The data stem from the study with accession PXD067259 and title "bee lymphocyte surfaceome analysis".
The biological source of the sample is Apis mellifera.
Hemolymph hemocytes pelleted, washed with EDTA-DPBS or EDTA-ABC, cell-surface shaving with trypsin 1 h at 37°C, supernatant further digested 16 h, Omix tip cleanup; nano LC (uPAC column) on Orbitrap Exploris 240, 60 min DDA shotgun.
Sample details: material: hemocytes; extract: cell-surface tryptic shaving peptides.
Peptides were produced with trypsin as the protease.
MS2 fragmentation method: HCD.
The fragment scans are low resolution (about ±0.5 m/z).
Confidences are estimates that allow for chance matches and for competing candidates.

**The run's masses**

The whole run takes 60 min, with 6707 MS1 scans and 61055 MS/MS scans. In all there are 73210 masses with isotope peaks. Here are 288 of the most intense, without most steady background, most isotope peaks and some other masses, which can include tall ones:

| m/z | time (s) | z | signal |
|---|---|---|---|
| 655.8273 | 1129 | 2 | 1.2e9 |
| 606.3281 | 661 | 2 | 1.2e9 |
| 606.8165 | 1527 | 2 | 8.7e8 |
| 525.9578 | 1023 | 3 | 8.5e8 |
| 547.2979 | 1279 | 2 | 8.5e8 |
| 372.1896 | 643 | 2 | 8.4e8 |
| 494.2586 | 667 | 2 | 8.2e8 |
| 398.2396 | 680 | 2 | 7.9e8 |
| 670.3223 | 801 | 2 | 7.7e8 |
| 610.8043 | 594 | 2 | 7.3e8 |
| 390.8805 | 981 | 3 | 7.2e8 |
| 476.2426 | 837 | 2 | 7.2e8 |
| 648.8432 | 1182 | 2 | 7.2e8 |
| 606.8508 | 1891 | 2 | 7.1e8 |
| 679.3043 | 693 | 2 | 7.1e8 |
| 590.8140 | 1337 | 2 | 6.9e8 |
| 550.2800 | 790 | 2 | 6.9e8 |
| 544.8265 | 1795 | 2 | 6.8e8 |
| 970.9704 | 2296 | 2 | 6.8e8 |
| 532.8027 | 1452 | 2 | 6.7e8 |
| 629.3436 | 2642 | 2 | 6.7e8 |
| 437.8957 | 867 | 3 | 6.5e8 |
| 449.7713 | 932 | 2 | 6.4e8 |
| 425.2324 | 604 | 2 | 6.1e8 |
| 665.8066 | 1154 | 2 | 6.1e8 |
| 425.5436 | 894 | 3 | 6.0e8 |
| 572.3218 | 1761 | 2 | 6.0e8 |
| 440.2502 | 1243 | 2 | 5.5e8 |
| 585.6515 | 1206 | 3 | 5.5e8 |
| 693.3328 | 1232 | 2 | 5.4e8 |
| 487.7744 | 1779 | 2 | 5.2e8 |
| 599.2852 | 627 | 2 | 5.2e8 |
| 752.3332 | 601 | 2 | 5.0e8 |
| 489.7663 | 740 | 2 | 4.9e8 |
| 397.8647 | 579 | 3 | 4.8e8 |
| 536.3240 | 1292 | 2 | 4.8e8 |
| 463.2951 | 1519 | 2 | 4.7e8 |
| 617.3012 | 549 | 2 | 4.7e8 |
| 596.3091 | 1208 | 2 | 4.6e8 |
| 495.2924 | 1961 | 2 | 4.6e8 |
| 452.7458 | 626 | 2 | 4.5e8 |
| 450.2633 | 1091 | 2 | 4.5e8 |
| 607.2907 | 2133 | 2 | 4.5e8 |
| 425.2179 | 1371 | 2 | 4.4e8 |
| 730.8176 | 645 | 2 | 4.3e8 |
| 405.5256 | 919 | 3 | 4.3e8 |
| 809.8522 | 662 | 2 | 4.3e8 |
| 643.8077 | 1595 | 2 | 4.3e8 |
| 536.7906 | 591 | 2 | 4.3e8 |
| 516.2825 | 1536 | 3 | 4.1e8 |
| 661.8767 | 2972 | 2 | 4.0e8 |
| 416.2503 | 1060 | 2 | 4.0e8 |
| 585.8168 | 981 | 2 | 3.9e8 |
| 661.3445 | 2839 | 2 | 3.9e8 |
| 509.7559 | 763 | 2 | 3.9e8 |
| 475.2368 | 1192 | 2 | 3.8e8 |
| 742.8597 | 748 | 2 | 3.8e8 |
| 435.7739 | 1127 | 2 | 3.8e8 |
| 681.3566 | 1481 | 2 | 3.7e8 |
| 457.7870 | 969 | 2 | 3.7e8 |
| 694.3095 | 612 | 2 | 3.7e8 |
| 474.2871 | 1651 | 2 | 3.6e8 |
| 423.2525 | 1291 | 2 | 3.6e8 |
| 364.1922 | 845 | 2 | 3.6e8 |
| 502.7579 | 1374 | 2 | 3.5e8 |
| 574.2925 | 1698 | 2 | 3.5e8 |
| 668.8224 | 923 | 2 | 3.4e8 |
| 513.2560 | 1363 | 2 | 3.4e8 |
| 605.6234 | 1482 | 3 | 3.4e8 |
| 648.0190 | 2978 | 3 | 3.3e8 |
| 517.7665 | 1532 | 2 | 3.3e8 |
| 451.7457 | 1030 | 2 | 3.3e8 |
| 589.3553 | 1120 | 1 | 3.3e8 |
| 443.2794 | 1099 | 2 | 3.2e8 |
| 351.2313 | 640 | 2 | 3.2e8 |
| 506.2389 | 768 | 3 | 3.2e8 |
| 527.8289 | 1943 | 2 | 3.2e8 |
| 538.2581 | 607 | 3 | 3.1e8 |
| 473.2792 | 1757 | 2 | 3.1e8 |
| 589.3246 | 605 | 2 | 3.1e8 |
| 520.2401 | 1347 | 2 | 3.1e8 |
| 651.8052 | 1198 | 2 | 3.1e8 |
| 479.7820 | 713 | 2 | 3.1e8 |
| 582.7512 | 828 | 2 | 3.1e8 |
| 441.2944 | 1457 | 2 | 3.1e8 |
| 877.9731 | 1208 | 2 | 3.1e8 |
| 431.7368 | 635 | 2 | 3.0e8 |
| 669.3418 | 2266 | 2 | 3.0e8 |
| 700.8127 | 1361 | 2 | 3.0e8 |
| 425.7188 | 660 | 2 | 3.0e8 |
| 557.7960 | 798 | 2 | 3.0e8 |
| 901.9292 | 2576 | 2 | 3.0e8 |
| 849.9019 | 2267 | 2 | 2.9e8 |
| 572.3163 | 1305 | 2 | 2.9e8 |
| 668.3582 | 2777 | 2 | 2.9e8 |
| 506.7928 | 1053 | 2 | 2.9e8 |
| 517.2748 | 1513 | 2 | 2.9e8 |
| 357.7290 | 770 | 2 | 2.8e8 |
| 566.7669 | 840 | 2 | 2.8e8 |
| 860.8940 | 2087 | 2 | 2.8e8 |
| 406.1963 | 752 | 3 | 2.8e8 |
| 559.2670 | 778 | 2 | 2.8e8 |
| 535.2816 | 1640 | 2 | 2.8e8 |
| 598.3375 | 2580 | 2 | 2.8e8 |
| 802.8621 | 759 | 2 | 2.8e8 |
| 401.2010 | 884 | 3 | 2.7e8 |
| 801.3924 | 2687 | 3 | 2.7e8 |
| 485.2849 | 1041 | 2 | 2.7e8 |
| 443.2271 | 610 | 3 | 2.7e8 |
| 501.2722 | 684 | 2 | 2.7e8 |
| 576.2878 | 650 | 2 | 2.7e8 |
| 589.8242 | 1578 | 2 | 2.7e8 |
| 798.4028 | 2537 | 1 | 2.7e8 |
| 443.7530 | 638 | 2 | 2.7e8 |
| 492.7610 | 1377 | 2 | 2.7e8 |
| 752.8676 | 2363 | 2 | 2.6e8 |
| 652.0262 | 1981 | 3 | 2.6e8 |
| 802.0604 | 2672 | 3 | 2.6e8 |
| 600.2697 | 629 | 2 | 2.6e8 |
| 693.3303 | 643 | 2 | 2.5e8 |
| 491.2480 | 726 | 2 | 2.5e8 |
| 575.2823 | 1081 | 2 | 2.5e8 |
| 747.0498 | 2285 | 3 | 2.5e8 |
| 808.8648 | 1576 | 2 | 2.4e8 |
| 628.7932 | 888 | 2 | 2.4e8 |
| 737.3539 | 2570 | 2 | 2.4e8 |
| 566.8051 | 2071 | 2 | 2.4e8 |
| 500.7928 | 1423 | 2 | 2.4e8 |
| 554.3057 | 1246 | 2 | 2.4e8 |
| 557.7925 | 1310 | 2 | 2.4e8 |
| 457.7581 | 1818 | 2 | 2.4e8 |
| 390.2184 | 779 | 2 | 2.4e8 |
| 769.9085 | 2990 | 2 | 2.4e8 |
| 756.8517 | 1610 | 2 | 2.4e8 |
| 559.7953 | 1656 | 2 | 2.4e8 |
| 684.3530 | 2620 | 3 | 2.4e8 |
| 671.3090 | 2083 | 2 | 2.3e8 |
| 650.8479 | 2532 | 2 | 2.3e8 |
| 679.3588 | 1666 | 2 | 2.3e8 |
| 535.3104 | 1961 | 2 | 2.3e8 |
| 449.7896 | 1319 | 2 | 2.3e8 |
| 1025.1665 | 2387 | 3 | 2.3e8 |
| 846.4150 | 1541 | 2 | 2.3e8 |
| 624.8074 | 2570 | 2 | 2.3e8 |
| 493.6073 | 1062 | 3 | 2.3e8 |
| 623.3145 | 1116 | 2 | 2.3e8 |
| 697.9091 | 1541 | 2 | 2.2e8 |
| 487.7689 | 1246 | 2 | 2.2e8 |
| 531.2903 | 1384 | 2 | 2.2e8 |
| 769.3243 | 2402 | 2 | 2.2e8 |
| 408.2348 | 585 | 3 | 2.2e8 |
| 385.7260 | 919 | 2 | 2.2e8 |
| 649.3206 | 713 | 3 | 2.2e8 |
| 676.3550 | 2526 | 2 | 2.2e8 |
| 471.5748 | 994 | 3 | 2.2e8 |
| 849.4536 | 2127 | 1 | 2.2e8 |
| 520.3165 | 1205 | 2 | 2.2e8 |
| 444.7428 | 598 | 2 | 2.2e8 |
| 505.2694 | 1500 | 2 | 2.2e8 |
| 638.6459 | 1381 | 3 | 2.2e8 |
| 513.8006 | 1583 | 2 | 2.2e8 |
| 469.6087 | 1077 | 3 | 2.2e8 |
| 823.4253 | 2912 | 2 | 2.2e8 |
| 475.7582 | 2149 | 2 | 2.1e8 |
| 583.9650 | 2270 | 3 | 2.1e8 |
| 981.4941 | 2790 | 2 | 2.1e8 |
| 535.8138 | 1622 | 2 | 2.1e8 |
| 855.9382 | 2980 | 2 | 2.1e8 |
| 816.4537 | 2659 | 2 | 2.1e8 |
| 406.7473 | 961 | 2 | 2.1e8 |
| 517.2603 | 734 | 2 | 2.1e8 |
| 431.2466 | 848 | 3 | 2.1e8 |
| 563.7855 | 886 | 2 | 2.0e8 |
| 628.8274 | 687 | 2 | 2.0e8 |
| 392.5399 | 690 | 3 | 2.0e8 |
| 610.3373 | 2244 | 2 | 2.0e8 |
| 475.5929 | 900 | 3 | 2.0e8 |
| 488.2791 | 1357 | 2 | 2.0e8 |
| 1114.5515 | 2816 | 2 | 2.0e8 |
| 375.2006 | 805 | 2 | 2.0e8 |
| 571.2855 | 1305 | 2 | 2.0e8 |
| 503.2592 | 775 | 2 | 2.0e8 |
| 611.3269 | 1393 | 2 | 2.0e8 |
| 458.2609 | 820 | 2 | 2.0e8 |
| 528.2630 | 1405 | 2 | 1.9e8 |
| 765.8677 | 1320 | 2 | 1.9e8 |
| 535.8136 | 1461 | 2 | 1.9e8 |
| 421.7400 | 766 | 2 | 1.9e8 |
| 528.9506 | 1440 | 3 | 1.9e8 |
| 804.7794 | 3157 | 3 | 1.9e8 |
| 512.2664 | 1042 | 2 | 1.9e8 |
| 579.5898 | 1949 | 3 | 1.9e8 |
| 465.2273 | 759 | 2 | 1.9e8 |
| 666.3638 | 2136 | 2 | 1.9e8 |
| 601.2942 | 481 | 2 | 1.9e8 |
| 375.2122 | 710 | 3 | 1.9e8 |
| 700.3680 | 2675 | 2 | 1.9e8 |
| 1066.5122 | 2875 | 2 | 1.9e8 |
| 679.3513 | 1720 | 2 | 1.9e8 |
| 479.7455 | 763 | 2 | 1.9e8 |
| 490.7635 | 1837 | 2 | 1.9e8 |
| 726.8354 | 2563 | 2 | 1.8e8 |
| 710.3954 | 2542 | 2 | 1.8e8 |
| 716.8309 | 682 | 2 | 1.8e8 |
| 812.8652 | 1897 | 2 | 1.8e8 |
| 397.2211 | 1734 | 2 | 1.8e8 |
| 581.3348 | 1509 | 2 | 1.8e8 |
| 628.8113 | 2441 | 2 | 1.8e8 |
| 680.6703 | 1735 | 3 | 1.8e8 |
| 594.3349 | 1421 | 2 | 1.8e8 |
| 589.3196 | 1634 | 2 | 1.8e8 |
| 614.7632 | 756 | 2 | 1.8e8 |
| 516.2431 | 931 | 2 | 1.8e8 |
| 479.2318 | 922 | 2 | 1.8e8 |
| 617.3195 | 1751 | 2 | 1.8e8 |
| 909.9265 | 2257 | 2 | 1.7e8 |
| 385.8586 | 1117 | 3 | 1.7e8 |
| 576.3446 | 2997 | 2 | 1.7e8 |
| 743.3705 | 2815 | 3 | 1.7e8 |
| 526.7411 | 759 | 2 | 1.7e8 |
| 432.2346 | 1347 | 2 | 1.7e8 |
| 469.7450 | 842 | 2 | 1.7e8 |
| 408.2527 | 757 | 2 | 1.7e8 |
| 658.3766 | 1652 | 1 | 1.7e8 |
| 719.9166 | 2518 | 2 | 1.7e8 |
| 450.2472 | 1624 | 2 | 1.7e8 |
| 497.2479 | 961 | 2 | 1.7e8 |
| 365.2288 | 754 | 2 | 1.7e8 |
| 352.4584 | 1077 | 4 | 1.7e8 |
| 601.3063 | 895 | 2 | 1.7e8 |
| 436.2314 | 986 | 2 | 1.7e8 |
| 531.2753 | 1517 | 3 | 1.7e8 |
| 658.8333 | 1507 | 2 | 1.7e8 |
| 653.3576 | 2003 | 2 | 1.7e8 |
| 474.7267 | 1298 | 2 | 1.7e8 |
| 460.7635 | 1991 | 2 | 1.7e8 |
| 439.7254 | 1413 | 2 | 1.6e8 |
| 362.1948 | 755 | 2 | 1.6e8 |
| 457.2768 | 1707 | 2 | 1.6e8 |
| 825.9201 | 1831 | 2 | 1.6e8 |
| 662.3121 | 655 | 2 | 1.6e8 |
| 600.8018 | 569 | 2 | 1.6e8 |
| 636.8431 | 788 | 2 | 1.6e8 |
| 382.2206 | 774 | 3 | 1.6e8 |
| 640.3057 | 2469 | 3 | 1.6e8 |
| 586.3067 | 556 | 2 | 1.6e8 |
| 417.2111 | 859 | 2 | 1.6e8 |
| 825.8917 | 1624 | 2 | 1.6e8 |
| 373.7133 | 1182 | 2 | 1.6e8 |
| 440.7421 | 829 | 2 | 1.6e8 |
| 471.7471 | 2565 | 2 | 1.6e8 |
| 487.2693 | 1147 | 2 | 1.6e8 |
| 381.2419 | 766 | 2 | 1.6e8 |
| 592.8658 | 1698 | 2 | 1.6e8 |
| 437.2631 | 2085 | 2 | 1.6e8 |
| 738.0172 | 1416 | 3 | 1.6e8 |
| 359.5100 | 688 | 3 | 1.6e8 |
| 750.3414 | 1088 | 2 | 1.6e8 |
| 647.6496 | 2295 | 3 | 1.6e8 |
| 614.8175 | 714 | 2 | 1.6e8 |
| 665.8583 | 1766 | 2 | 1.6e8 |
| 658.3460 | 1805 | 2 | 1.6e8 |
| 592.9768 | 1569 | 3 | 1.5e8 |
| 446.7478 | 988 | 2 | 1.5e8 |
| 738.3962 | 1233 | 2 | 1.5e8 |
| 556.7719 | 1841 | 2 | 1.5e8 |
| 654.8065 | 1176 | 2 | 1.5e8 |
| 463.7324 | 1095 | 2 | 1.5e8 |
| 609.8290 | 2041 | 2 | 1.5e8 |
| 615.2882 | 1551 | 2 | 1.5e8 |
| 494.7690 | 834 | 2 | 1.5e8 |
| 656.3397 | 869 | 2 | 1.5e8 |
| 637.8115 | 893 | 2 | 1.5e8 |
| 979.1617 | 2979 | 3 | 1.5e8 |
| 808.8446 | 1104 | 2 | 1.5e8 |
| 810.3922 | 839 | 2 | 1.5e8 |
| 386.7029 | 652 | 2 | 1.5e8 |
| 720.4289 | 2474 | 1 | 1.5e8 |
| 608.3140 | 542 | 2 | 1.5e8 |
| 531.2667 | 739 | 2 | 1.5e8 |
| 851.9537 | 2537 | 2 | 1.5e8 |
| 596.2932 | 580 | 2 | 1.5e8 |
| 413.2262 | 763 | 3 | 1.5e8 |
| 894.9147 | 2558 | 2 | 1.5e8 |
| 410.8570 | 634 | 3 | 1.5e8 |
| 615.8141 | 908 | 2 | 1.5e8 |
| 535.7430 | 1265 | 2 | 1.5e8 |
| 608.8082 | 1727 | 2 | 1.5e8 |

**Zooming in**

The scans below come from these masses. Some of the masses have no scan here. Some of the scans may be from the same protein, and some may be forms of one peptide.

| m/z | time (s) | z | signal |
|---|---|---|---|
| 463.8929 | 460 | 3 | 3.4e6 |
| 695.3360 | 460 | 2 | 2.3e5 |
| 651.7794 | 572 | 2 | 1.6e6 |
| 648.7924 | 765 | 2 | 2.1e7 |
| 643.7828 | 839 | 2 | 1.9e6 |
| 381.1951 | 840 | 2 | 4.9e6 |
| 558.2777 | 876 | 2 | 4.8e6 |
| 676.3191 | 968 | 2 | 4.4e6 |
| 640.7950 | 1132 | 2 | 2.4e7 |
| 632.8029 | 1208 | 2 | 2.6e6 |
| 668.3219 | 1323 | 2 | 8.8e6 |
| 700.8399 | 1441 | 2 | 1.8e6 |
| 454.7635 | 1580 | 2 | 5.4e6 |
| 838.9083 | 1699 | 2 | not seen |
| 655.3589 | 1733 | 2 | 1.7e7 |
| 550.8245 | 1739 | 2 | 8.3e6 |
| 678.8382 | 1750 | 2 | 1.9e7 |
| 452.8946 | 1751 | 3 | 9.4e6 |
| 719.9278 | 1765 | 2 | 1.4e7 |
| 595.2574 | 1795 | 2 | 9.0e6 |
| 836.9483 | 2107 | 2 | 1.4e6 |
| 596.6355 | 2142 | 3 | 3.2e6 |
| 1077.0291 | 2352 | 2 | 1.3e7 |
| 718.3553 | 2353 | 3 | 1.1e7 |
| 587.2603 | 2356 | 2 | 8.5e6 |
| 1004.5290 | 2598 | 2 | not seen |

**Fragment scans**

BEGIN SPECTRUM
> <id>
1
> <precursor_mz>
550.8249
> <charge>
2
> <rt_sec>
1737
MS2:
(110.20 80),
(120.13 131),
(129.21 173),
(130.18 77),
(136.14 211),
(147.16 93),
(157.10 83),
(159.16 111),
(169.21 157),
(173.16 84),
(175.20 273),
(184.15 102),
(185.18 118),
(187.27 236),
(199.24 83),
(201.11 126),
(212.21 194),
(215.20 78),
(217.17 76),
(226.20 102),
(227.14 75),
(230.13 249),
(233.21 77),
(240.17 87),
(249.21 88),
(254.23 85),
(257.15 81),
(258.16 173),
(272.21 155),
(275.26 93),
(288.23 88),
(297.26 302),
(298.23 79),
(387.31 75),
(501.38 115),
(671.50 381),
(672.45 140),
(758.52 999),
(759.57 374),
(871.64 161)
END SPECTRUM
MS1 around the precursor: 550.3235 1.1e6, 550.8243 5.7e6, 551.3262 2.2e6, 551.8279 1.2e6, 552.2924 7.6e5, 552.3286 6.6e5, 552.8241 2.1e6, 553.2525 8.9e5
Best candidate: AGTISGLNVLR (99%)
From: Heat shock 70 kDa protein cognate 4 (Hsc70-4, A0A7M6UCT9)
Assignments: 175.20 is y1; 288.23 is y2; 387.31 is y3; 501.38 is y4; 671.50 is y6; 758.52 is y7; 871.64 is y8; 129.21 is b2; 230.13 is b3; 157.10 is y1-H2O; 212.21 is b3-H2O; 672.45 is y6 13C; 759.57 is y7 13C

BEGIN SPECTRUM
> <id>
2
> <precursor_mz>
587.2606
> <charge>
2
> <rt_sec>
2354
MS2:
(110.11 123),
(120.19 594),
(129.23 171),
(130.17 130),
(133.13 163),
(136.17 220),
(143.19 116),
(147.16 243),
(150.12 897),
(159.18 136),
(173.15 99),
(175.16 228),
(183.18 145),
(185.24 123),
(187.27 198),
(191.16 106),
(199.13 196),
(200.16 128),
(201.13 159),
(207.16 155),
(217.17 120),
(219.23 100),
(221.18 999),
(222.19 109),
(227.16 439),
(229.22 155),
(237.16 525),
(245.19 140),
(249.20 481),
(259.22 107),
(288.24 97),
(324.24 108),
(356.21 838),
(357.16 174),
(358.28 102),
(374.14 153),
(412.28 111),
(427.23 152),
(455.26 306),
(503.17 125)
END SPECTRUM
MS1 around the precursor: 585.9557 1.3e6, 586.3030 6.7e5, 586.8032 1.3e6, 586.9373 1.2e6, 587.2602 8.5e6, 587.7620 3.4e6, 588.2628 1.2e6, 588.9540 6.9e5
Best candidate: TFFPEEVSSM (45%)
From: Heat shock 70 kDa protein cognate 4 (Hsc70-4, A0A7M6UCT9), if the peptide is right
Assignments: 150.12 is y1; 237.16 is y2; 324.24 is y3; 249.20 is b2; 221.18 is a2; 120.19 is immonium F

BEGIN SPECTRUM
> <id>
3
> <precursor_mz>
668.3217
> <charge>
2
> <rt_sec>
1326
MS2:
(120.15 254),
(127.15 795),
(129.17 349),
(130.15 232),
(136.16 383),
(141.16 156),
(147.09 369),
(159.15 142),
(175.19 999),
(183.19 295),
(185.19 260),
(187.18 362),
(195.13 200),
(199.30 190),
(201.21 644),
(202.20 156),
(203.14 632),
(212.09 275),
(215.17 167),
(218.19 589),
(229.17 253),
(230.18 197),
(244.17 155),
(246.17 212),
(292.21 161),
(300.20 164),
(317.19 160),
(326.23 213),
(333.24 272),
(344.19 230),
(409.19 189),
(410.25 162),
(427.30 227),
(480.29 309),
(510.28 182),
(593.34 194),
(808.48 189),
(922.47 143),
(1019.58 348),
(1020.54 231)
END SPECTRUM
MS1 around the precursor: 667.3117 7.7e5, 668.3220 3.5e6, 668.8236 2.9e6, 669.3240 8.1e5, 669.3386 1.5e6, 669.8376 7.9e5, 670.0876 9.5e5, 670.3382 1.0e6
Best candidate: AMNPNNTIFDAK (99%)
From: Heat shock 70 kDa protein cognate 4 (Hsc70-4, A0A7M6UCT9)
Assignments: 147.09 is y1; 218.19 is y2; 333.24 is y3; 480.29 is y4; 593.34 is y5; 808.48 is y7; 922.47 is y8; 1019.58 is y9; 203.14 is b2; 317.19 is b3; 129.17 is y1-H2O; 201.21 is y2-NH3; 185.19 is b2-H2O; 300.20 is b3-NH3; 510.28 is b5-H2O; 175.19 is a2; 120.15 is immonium F; 1020.54 is y9 13C

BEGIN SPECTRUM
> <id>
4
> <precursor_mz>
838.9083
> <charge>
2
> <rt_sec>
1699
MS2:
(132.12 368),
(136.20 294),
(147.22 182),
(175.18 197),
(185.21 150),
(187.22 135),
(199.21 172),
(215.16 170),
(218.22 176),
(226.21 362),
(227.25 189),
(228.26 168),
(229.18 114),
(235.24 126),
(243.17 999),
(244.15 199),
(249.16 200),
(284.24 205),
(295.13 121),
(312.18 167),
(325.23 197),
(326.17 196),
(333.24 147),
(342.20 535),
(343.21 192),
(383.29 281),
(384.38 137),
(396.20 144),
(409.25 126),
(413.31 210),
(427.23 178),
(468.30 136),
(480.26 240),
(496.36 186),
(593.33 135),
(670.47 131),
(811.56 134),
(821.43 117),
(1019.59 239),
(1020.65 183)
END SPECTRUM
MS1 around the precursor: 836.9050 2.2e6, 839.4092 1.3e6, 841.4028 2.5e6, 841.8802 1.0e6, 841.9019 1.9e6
Compared with scan 3, this peptide measures about 341.17 Da heavier. Shared peaks include that scan's y1, y2, y3, y4, y5 and y9.
Best candidate: NQVAMNPNNTIFDAK (99%)
From: Heat shock 70 kDa protein cognate 4 (Hsc70-4, A0A7M6UCT9)
Assignments: 147.22 is y1; 218.22 is y2; 333.24 is y3; 480.26 is y4; 593.33 is y5; 1019.59 is y9; 243.17 is b2; 342.20 is b3; 413.31 is b4; 226.21 is b2-NH3; 325.23 is b3-NH3; 396.20 is b4-NH3; 215.16 is a2; 1020.65 is y9 13C

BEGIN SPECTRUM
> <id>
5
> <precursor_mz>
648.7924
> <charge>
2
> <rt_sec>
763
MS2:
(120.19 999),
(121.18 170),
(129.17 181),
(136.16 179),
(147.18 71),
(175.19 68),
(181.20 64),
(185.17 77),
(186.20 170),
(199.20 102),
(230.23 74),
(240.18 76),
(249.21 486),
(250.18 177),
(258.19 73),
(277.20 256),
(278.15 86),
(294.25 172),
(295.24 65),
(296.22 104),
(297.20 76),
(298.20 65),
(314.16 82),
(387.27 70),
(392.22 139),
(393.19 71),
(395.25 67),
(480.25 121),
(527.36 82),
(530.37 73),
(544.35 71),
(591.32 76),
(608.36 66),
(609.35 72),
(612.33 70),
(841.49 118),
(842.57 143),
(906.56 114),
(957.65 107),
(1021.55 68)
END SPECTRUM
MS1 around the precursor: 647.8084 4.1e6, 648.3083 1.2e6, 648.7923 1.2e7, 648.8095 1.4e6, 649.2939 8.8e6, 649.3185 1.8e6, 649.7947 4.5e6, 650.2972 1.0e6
Best candidate: FEDPTVQADM(+15.99)K (99%)
From: Heat shock 70 kDa protein cognate 4 (Hsc70-4, A0A7M6UCT9)
Assignments: 147.18 is y1; 294.25 is y2; 480.25 is y4; 608.36 is y5; 277.20 is b2; 392.22 is b3; 129.17 is y1-H2O; 591.32 is y5-NH3; 249.21 is a2

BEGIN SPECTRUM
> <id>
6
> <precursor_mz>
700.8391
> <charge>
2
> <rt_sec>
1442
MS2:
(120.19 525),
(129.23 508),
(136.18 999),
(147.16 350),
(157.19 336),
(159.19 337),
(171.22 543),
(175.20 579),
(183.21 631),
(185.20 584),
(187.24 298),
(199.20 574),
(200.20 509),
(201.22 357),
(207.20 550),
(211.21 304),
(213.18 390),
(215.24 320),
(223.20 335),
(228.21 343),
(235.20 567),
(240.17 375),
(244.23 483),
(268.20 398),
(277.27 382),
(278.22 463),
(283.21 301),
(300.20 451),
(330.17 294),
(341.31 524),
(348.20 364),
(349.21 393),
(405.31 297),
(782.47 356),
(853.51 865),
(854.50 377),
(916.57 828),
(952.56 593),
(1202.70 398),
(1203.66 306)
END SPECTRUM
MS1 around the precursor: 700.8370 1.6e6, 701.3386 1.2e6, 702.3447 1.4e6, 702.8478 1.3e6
Best candidate: TPSYVAFTETER (99%)
From: Heat shock 70 kDa protein cognate 4 (Hsc70-4, A0A7M6UCT9)
Assignments: 175.20 is y1; 405.31 is y3; 782.47 is y6; 853.51 is y7; 952.56 is y8; 1202.70 is y10; 199.20 is b2; 157.19 is y1-H2O; 268.20 is b3-H2O; 171.22 is a2; 120.19 is immonium F; 136.18 is immonium Y; 854.50 is y7 13C; 1203.66 is y10 13C

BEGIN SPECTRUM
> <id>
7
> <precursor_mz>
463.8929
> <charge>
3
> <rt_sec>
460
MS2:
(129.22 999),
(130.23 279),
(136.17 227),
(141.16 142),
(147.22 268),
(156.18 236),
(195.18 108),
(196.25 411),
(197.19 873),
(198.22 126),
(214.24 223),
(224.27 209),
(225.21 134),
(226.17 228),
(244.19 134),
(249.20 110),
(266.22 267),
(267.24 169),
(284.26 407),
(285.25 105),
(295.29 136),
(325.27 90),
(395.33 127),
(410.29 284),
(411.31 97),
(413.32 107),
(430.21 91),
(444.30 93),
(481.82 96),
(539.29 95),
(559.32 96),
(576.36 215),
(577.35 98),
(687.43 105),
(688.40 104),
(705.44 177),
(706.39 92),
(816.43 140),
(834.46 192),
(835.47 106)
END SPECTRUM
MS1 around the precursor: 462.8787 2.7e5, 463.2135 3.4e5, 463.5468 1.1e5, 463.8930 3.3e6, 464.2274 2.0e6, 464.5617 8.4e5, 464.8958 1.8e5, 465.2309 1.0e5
Best candidate: QLADKEEYEHK (99%)
From: Heat shock 70 kDa protein cognate 4 (Hsc70-4, A0A7M6UCT9)
Assignments: 147.22 is y1; 284.26 is y2; 413.32 is y3; 576.36 is y4; 705.44 is y5; 834.46 is y6; 481.82 is y7++; 539.29 is y8++; 129.22 is y1-H2O; 266.22 is y2-H2O; 395.33 is y3-H2O; 559.32 is y4-NH3; 687.43 is y5-H2O; 816.43 is y6-H2O; 224.27 is b2-H2O; 295.29 is b3-H2O; 410.29 is b4-H2O; 214.24 is a2; 136.17 is immonium Y; 577.35 is y4 13C; 706.39 is y5 13C; 835.47 is y6 13C

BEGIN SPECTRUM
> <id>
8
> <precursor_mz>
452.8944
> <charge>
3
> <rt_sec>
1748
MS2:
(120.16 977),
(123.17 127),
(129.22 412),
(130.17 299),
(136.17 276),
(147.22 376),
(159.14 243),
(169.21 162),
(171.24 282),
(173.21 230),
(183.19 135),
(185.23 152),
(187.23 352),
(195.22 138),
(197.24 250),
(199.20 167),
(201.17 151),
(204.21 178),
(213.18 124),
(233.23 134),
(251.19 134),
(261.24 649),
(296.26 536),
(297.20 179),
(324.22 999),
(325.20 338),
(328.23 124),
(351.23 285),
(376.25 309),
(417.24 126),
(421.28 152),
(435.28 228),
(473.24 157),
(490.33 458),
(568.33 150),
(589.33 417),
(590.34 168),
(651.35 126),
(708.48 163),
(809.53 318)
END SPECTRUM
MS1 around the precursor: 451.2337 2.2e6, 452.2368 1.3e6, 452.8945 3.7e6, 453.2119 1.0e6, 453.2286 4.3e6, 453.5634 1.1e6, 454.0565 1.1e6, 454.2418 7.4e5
Best candidate: HWPFTVVNDGGK (99%)
From: Heat shock 70 kDa protein cognate 4 (Hsc70-4, A0A7M6UCT9)
Assignments: 147.22 is y1; 204.21 is y2; 261.24 is y3; 376.25 is y4; 490.33 is y5; 589.33 is y6; 324.22 is b2; 421.28 is b3; 568.33 is b4; 129.22 is y1-H2O; 473.24 is y5-NH3; 651.35 is b5-H2O; 296.26 is a2; 120.16 is immonium F; 159.14 is immonium W; 590.34 is y6 13C

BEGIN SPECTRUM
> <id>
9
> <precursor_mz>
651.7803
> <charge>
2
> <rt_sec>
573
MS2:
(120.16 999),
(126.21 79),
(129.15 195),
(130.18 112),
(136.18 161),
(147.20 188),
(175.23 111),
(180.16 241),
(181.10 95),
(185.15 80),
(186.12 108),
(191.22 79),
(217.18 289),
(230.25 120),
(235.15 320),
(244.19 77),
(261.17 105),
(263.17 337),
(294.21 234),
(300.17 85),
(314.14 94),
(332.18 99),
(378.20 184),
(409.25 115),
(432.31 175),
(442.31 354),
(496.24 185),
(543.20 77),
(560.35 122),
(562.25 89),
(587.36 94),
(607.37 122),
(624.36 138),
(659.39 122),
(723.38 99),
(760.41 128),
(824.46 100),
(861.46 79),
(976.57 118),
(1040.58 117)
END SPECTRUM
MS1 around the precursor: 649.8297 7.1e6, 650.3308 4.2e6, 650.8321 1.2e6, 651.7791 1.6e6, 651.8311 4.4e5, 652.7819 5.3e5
Best candidate: FDDTTVQSDM(+15.99)K (99%)
From: a variant or close relative of Heat shock 70 kDa protein cognate 4 (Hsc70-4, A0A7M6UCT9)
Assignments: 147.20 is y1; 294.21 is y2; 409.25 is y3; 496.24 is y4; 624.36 is y5; 723.38 is y6; 824.46 is y7; 1040.58 is y9; 263.17 is b2; 378.20 is b3; 129.15 is y1-H2O; 607.37 is y5-NH3; 562.25 is b5-H2O; 235.15 is a2

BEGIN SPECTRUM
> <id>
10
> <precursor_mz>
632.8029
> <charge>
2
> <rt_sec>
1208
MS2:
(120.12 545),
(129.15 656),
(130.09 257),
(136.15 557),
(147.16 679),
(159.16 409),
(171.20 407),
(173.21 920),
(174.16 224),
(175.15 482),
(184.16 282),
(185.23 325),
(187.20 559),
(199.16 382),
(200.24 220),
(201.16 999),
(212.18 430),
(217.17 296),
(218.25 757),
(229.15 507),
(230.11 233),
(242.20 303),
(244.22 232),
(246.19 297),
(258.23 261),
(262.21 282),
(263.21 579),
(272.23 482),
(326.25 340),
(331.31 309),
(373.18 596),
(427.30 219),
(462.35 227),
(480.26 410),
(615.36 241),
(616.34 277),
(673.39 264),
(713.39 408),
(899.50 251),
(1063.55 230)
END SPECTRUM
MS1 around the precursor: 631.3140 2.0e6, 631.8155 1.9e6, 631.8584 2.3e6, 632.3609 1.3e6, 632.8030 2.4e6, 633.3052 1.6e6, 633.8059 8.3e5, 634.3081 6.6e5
Against scan 3, the neutral mass is about 71.04 Da lighter. Shared peaks include scan 3's y1 and y4. Moved by the same mass: scan 3's b3 to 246.19 (b2 here).
Best candidate: MNPNNTIFDAK (90%)
From: Heat shock 70 kDa protein cognate 4 (Hsc70-4, A0A7M6UCT9)
Assignments: 147.16 is y1; 480.26 is y4; 246.19 is b2; 129.15 is y1-H2O; 229.15 is b2-NH3; 326.25 is b3-NH3; 218.25 is y2 or a2; 120.12 is immonium F

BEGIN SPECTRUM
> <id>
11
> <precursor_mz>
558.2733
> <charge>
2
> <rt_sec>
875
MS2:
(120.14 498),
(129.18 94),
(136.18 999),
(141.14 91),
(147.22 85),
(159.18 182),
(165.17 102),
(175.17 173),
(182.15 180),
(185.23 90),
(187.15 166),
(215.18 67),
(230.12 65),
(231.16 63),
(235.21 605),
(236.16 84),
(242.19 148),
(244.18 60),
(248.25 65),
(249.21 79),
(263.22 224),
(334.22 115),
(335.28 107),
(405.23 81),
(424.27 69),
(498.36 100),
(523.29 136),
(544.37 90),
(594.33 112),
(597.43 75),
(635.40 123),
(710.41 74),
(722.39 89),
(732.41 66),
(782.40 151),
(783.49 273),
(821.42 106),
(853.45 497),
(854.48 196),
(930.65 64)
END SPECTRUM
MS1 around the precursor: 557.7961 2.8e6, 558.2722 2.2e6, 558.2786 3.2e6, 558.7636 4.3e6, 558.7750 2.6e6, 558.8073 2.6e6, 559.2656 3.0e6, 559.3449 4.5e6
Compared with scan 6, the neutral mass is about 285.13 Da lighter. Shared peaks include that scan's y1, y3, y6 and y7.
Best candidate: YVAFTETER (99%)
From: Heat shock 70 kDa protein cognate 4 (Hsc70-4, A0A7M6UCT9)
Assignments: 175.17 is y1; 405.23 is y3; 635.40 is y5; 782.40 is y6; 853.45 is y7; 263.22 is b2; 334.22 is b3; 235.21 is a2; 120.14 is immonium F; 854.48 is y7 13C

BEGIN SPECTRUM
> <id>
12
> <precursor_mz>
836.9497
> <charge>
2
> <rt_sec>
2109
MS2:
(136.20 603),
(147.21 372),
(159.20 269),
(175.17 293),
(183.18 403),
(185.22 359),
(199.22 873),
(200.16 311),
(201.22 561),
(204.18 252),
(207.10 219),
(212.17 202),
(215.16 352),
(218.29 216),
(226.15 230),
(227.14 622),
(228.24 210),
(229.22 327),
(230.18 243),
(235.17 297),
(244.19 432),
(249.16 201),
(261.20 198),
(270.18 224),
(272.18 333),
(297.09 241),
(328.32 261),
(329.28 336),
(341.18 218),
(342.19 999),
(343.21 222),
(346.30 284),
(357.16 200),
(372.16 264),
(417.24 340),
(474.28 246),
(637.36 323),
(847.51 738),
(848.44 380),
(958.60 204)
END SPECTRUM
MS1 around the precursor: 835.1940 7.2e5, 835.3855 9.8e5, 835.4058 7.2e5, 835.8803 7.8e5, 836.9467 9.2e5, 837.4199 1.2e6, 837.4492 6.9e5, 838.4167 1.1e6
Best candidate: LLDINEQPLGYAQAK (99%)
From: Negative elongation factor A (LOC408541, A0A7M7R2T7)
Assignments: 147.21 is y1; 218.29 is y2; 346.30 is y3; 417.24 is y4; 637.36 is y6; 847.51 is y8; 227.14 is b2; 342.19 is b3; 328.32 is y3-H2O; 958.60 is y9-NH3; 199.22 is a2; 136.20 is immonium Y; 848.44 is y8 13C

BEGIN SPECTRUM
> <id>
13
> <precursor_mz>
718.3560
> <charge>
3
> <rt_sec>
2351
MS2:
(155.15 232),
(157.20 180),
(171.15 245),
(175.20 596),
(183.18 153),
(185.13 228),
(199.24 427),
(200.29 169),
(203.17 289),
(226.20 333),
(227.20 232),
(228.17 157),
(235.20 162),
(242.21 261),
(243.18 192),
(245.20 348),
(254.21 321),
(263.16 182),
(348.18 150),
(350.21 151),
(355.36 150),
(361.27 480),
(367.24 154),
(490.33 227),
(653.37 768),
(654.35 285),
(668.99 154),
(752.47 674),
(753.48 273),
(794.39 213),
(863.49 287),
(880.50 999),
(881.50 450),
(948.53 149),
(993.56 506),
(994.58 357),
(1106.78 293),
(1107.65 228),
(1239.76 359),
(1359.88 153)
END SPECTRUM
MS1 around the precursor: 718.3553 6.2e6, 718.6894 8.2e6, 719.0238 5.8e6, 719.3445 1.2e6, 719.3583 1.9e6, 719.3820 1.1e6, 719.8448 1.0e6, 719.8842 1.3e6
Best candidate: TTYADNQPGVLIQVYEGER (99%)
From: Heat shock 70 kDa protein cognate 4 (Hsc70-4, A0A7M6UCT9)
Assignments: 175.20 is y1; 361.27 is y3; 490.33 is y4; 653.37 is y5; 752.47 is y6; 880.50 is y7; 993.56 is y8; 1106.78 is y9; 1359.88 is y12; 203.17 is b2; 794.39 is b7; 948.53 is b9; 157.20 is y1-H2O; 185.13 is b2-H2O; 348.18 is b3-H2O; 863.49 is y7-NH3 or a8; 654.35 is y5 13C; 753.48 is y6 13C; 881.50 is y7 13C; 994.58 is y8 13C; 1107.65 is y9 13C

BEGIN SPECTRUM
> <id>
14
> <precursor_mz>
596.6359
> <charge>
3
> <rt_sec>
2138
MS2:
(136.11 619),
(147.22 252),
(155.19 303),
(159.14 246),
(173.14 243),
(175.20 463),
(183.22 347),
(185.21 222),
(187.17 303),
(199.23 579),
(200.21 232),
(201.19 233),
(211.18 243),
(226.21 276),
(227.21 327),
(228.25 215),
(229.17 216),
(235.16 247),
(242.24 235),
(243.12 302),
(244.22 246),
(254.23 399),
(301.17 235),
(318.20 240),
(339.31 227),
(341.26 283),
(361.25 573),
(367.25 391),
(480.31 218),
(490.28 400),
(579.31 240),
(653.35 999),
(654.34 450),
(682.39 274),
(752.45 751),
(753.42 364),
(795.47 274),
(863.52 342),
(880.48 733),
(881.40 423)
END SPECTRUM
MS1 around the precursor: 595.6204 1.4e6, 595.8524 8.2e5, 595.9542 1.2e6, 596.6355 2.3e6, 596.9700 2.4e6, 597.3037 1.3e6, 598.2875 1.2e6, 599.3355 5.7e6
Against scan 13, the neutral mass is about 365.16 Da lighter. The peaks in common include scan 13's y1, y3, y4, y5, y6 and y7.
Best candidate: ADNQPGVLIQVYEGER (99%)
From: Heat shock 70 kDa protein cognate 4 (Hsc70-4, A0A7M6UCT9)
Assignments: 175.20 is y1; 361.25 is y3; 490.28 is y4; 653.35 is y5; 752.45 is y6; 880.48 is y7; 187.17 is b2; 301.17 is b3; 682.39 is b7; 795.47 is b8; 159.14 is a2; 136.11 is immonium Y; 654.34 is y5 13C; 753.42 is y6 13C; 881.40 is y7 13C

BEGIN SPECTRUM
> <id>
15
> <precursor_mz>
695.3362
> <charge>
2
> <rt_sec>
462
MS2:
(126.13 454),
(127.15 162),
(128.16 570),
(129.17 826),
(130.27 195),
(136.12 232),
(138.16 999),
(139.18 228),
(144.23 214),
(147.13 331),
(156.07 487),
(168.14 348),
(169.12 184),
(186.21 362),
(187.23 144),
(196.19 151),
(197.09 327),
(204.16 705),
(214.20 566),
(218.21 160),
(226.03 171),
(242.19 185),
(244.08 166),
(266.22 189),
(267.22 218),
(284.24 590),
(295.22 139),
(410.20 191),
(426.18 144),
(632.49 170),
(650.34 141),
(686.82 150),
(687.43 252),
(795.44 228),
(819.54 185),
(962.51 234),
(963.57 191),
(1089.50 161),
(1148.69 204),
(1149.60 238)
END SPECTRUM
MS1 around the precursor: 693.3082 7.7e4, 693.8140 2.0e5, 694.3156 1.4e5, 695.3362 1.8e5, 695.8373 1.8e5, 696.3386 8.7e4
Best candidate: QLADKEEYEHK (85%)
From: Heat shock 70 kDa protein cognate 4 (Hsc70-4, A0A7M6UCT9)
Assignments: 147.13 is y1; 284.24 is y2; 962.51 is y7; 1148.69 is y9; 242.19 is b2; 129.17 is y1-H2O; 266.22 is y2-H2O; 267.22 is y2-NH3; 295.22 is b3-H2O; 410.20 is b4-H2O; 1089.50 is b9-NH3; 214.20 is a2; 136.12 is immonium Y

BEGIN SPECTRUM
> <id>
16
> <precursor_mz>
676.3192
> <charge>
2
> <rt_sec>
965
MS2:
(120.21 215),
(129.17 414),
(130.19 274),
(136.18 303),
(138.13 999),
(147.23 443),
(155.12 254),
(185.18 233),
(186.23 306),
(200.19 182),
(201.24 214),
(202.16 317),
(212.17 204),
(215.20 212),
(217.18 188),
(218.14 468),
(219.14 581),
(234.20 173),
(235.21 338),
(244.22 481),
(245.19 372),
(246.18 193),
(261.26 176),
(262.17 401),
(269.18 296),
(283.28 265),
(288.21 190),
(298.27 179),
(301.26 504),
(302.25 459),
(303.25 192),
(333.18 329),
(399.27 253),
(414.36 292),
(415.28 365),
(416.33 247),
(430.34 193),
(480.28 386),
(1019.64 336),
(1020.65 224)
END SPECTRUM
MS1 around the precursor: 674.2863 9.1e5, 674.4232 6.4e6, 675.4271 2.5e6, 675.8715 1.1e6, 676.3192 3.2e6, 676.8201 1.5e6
Compared with scan 3, the neutral mass is about 16.00 Da heavier. The peaks in common include that scan's y1, y2, y4 and y9. Moved by the same mass: scan 3's b2 to 219.14.
Best candidate: AM(+15.99)NPNNTIFDAK (99%)
From: Heat shock 70 kDa protein cognate 4 (Hsc70-4, A0A7M6UCT9)
Assignments: 147.23 is y1; 218.14 is y2; 480.28 is y4; 1019.64 is y9; 219.14 is b2; 430.34 is b4; 129.17 is y1-H2O; 200.19 is y2-H2O; 201.24 is b2-H2O or y2-NH3; 333.18 is y3 or b3; 120.21 is immonium F; 1020.65 is y9 13C

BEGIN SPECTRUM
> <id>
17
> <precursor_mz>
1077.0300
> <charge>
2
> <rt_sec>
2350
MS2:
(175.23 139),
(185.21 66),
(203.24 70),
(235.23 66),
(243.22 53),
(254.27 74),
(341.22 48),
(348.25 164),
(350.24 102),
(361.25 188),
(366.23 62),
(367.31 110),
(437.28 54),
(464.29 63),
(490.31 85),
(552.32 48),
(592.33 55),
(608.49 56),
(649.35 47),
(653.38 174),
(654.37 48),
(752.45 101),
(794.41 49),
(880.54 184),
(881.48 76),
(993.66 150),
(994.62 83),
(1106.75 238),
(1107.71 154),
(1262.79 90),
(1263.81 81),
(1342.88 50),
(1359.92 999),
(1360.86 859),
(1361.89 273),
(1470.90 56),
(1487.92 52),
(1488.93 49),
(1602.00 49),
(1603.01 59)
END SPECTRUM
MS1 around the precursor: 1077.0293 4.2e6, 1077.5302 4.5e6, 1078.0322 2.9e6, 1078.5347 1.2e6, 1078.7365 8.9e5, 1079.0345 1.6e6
The same neutral mass as scan 13, at another charge and at about the same time. Recurring here: that scan's y3, y4, y5, y6, y7, y8, y9 and y12.
Best candidate: TTYADNQPGVLIQVYEGER (99%)
From: Heat shock 70 kDa protein cognate 4 (Hsc70-4, A0A7M6UCT9)
Assignments: 361.25 is y3; 490.31 is y4; 653.38 is y5; 752.45 is y6; 880.54 is y7; 993.66 is y8; 1106.75 is y9; 1262.79 is y11; 1359.92 is y12; 1487.92 is y13; 1602.00 is y14; 203.24 is b2; 366.23 is b3; 437.28 is b4; 552.32 is b5; 794.41 is b7; 1342.88 is y12-NH3; 1470.90 is y13-NH3; 185.21 is b2-H2O; 348.25 is b3-H2O; 649.35 is b6-NH3; 175.23 is y1 or a2; 654.37 is y5 13C; 881.48 is y7 13C; 994.62 is y8 13C; 1107.71 is y9 13C; 1263.81 is y11 13C; 1360.86 is y12 13C; 1488.93 is y13 13C; 1603.01 is y14 13C

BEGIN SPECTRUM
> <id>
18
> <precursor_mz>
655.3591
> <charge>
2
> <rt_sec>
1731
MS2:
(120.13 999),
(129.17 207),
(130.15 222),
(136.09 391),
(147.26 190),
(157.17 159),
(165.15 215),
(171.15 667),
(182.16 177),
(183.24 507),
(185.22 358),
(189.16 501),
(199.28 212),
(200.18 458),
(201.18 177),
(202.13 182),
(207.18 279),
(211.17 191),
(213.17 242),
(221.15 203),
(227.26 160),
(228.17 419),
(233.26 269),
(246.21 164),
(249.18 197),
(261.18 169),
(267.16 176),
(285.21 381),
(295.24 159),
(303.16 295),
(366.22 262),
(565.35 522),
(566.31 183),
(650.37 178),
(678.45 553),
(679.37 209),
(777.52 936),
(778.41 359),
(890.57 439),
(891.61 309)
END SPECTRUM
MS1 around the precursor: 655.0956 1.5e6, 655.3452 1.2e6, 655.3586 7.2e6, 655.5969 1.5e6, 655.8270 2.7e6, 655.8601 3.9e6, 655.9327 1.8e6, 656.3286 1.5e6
Best candidate: AQIHDIVLVGGST (99%)
From: Heat shock 70 kDa protein cognate 4 (Hsc70-4, A0A7M6UCT9)
Assignments: 120.13 is y1; 207.18 is y2; 200.18 is b2; 565.35 is b5; 678.45 is b6; 777.52 is b7; 890.57 is b8; 189.16 is y2-H2O; 246.21 is y3-H2O; 303.16 is y4-H2O; 182.16 is b2-H2O; 183.24 is b2-NH3; 295.24 is b3-H2O; 285.21 is a3; 566.31 is b5 13C; 679.37 is b6 13C; 778.41 is b7 13C; 891.61 is b8 13C

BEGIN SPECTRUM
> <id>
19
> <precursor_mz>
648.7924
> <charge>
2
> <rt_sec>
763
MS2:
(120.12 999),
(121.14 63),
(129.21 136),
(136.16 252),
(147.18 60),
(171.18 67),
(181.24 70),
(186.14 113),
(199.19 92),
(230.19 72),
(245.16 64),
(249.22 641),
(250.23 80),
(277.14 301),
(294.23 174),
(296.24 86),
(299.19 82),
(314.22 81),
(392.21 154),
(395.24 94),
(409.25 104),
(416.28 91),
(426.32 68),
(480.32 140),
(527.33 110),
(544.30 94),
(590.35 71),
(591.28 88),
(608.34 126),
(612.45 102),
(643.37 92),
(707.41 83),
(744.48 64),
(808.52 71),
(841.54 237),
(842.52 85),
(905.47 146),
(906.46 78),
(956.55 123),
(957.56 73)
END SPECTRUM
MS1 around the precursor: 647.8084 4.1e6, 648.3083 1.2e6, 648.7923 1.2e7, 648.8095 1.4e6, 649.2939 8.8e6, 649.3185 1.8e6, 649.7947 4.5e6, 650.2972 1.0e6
Same precursor as scan 5 and at about the same time. Recurring here: that scan's b2, b3, y1, y2, y4 and y5.
Best candidate: FEDPTVQADM(+15.99)K (99%)
From: Heat shock 70 kDa protein cognate 4 (Hsc70-4, A0A7M6UCT9)
Assignments: 147.18 is y1; 294.23 is y2; 409.25 is y3; 480.32 is y4; 608.34 is y5; 707.41 is y6; 808.52 is y7; 905.47 is y8; 277.14 is b2; 392.21 is b3; 129.21 is y1-H2O; 591.28 is y5-NH3; 249.22 is a2; 906.46 is y8 13C

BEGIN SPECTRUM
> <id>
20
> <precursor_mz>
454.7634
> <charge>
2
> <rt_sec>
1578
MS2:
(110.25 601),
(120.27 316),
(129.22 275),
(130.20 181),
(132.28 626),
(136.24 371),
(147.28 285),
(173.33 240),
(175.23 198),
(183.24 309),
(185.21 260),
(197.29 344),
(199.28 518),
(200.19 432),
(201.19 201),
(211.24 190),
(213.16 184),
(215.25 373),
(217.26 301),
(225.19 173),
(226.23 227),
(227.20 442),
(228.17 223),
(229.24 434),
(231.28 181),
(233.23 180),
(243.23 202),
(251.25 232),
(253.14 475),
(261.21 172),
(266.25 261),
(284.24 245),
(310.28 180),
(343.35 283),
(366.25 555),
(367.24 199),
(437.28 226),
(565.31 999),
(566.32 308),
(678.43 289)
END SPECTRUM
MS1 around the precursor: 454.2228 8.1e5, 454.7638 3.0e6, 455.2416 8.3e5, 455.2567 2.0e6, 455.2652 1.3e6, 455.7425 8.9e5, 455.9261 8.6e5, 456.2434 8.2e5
Best candidate: AQIHDIVL (98%)
From: Heat shock 70 kDa protein cognate 4 (Hsc70-4, A0A7M6UCT9)
Assignments: 132.28 is y1; 231.28 is y2; 565.31 is b5; 678.43 is b6; 213.16 is y2-H2O; 183.24 is b2-NH3; 110.25 is immonium H; 566.32 is b5 13C

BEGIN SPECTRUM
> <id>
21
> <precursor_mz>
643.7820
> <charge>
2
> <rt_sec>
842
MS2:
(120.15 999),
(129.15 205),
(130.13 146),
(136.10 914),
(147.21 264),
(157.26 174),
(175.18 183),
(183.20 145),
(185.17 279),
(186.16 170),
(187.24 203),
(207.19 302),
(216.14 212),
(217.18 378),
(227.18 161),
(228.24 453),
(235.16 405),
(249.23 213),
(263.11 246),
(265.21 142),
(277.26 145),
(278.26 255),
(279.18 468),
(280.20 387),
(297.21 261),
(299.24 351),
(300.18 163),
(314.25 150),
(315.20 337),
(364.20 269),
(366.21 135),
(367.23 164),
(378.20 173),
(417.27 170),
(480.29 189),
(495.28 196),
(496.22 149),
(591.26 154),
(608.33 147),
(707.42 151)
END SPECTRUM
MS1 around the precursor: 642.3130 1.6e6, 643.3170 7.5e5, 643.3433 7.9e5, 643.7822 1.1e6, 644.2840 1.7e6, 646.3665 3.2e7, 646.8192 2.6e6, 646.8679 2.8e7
Against scan 9, this peptide measures about 16.00 Da lighter. Recurring here: that scan's b2, b3 and y1. Shifted by that mass: that scan's y2 to 278.26, y4 to 480.29, y5 to 608.33, y6 to 707.42.
Best candidate: FDDTTVQSDMK (99%)
From: a variant or close relative of Heat shock 70 kDa protein cognate 4 (Hsc70-4, A0A7M6UCT9)
Assignments: 147.21 is y1; 278.26 is y2; 480.29 is y4; 608.33 is y5; 707.42 is y6; 263.11 is b2; 378.20 is b3; 129.15 is y1-H2O; 235.16 is a2

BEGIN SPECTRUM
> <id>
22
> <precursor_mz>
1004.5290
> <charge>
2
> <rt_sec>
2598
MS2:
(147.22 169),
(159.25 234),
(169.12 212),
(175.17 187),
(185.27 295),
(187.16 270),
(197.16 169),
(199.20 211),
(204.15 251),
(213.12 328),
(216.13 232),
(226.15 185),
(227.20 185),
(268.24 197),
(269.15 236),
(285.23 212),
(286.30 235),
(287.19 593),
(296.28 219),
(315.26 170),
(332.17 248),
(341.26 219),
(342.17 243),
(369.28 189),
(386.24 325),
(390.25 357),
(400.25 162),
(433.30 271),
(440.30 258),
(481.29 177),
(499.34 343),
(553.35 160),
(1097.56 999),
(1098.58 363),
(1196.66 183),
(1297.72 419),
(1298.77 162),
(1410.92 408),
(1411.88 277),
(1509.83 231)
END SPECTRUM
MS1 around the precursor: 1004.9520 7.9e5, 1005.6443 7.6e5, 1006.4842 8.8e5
Best candidate: IVTNAVITVPAYFNDSQR (90%)
From: a variant or close relative of Heat shock 70 kDa protein cognate 4 (Hsc70-4, A0A7M6UCT9)
Assignments: 175.17 is y1; 390.25 is y3; 1097.56 is y9; 1196.66 is y10; 1297.72 is y11; 1410.92 is y12; 1509.83 is y13; 213.12 is b2; 499.34 is b5; 285.23 is y2-H2O; 296.28 is b3-H2O; 481.29 is b5-H2O; 185.27 is a2; 286.30 is a3; 400.25 is a4; 1098.58 is y9 13C; 1298.77 is y11 13C; 1411.88 is y12 13C

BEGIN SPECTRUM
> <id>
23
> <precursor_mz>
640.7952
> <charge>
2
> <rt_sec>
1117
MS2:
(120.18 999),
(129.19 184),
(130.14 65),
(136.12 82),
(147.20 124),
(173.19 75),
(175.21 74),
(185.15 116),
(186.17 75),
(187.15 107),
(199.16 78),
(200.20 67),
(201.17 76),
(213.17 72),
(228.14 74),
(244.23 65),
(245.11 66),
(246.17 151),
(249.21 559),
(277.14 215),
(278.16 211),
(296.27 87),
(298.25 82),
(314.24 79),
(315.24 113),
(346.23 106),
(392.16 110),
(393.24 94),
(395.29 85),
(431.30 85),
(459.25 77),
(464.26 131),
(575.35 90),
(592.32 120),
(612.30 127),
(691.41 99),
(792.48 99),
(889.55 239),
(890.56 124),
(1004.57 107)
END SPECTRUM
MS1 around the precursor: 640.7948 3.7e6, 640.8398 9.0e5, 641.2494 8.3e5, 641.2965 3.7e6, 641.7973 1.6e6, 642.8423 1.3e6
Against scan 5, the neutral mass is about 15.99 Da lighter. The peaks in common include that scan's b2, b3 and y1. Shifted by that mass: that scan's y2 to 278.16, y4 to 464.26, y5 to 592.32.
Best candidate: FEDPTVQADMK (99%)
From: Heat shock 70 kDa protein cognate 4 (Hsc70-4, A0A7M6UCT9)
Assignments: 147.20 is y1; 278.16 is y2; 393.24 is y3; 464.26 is y4; 592.32 is y5; 691.41 is y6; 346.23 is y6++; 792.48 is y7; 889.55 is y8; 1004.57 is y9; 277.14 is b2; 392.16 is b3; 129.19 is y1-H2O; 575.35 is y5-NH3; 249.21 is a2; 890.56 is y8 13C

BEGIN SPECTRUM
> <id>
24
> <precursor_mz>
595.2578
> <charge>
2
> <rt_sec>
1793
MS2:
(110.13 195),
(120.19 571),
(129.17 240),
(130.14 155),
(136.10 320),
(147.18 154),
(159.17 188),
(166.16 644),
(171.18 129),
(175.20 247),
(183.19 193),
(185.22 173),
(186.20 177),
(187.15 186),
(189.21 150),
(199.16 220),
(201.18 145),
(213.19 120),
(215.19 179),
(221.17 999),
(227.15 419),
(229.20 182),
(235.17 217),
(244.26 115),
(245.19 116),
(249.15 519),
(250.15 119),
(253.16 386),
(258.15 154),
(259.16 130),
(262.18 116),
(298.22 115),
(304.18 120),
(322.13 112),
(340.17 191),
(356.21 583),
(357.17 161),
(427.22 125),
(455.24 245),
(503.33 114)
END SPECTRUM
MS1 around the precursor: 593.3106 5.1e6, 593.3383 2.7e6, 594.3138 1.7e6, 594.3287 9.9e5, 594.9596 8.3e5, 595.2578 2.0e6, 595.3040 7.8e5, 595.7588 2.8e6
Best candidate: TFFPEEVSSM(+15.99) (60%)
From: Heat shock 70 kDa protein cognate 4 (Hsc70-4, A0A7M6UCT9), if the peptide is right
Assignments: 166.16 is y1; 253.16 is y2; 340.17 is y3; 249.15 is b2; 235.17 is y2-H2O; 221.17 is a2; 120.19 is immonium F

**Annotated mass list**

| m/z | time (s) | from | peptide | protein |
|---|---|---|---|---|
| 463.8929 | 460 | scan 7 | QLADKEEYEHK | Hsc70-4 |
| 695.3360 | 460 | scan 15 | QLADKEEYEHK | Hsc70-4 |
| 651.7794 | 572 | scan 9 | FDDTTVQSDM(+15.99)K | a variant or close relative of Hsc70-4 |
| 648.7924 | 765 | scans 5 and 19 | FEDPTVQADM(+15.99)K | Hsc70-4 |
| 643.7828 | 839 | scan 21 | FDDTTVQSDMK | a variant or close relative of Hsc70-4 |
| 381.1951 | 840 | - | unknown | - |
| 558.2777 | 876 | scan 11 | YVAFTETER | Hsc70-4 |
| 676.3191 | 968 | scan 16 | AM(+15.99)NPNNTIFDAK | Hsc70-4 |
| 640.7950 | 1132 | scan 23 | FEDPTVQADMK | Hsc70-4 |
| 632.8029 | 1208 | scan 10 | MNPNNTIFDAK | Hsc70-4 |
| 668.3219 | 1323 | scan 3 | AMNPNNTIFDAK | Hsc70-4 |
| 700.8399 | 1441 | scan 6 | TPSYVAFTETER | Hsc70-4 |
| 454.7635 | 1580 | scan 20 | AQIHDIVL | Hsc70-4 |
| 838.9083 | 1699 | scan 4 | NQVAMNPNNTIFDAK | Hsc70-4 |
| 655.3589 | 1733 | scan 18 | AQIHDIVLVGGST | Hsc70-4 |
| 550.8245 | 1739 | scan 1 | AGTISGLNVLR | Hsc70-4 |
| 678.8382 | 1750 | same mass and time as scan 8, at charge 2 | HWPFTVVNDGGK | Hsc70-4 |
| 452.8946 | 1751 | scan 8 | HWPFTVVNDGGK | Hsc70-4 |
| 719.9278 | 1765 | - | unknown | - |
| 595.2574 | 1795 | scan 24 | TFFPEEVSSM(+15.99) (uncertain) | Hsc70-4, if the peptide is right |
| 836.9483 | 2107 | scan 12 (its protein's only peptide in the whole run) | LLDINEQPLGYAQAK | Negative elongation factor A (A0A7M7R2T7) (rests on one peptide) |
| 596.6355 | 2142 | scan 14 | ADNQPGVLIQVYEGER | Hsc70-4 |
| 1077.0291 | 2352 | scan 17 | TTYADNQPGVLIQVYEGER | Hsc70-4 |
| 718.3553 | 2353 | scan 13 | TTYADNQPGVLIQVYEGER | Hsc70-4 |
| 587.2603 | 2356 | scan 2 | TFFPEEVSSM (only a guess) | Hsc70-4, if the peptide is right |
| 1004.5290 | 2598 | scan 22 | IVTNAVITVPAYFNDSQR | a variant or close relative of Hsc70-4 |

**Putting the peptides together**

- Scans 1, 3, 4, 5, 6, 7, 8, 9, 10, 11, 13, 14, 15, 16, 17, 18, 19, 20, 21, 22 and 23: 15 peptides of Heat shock 70 kDa protein cognate 4 (Hsc70-4, A0A7M6UCT9) or of its close relatives. Scans 2 and 24 may belong here too.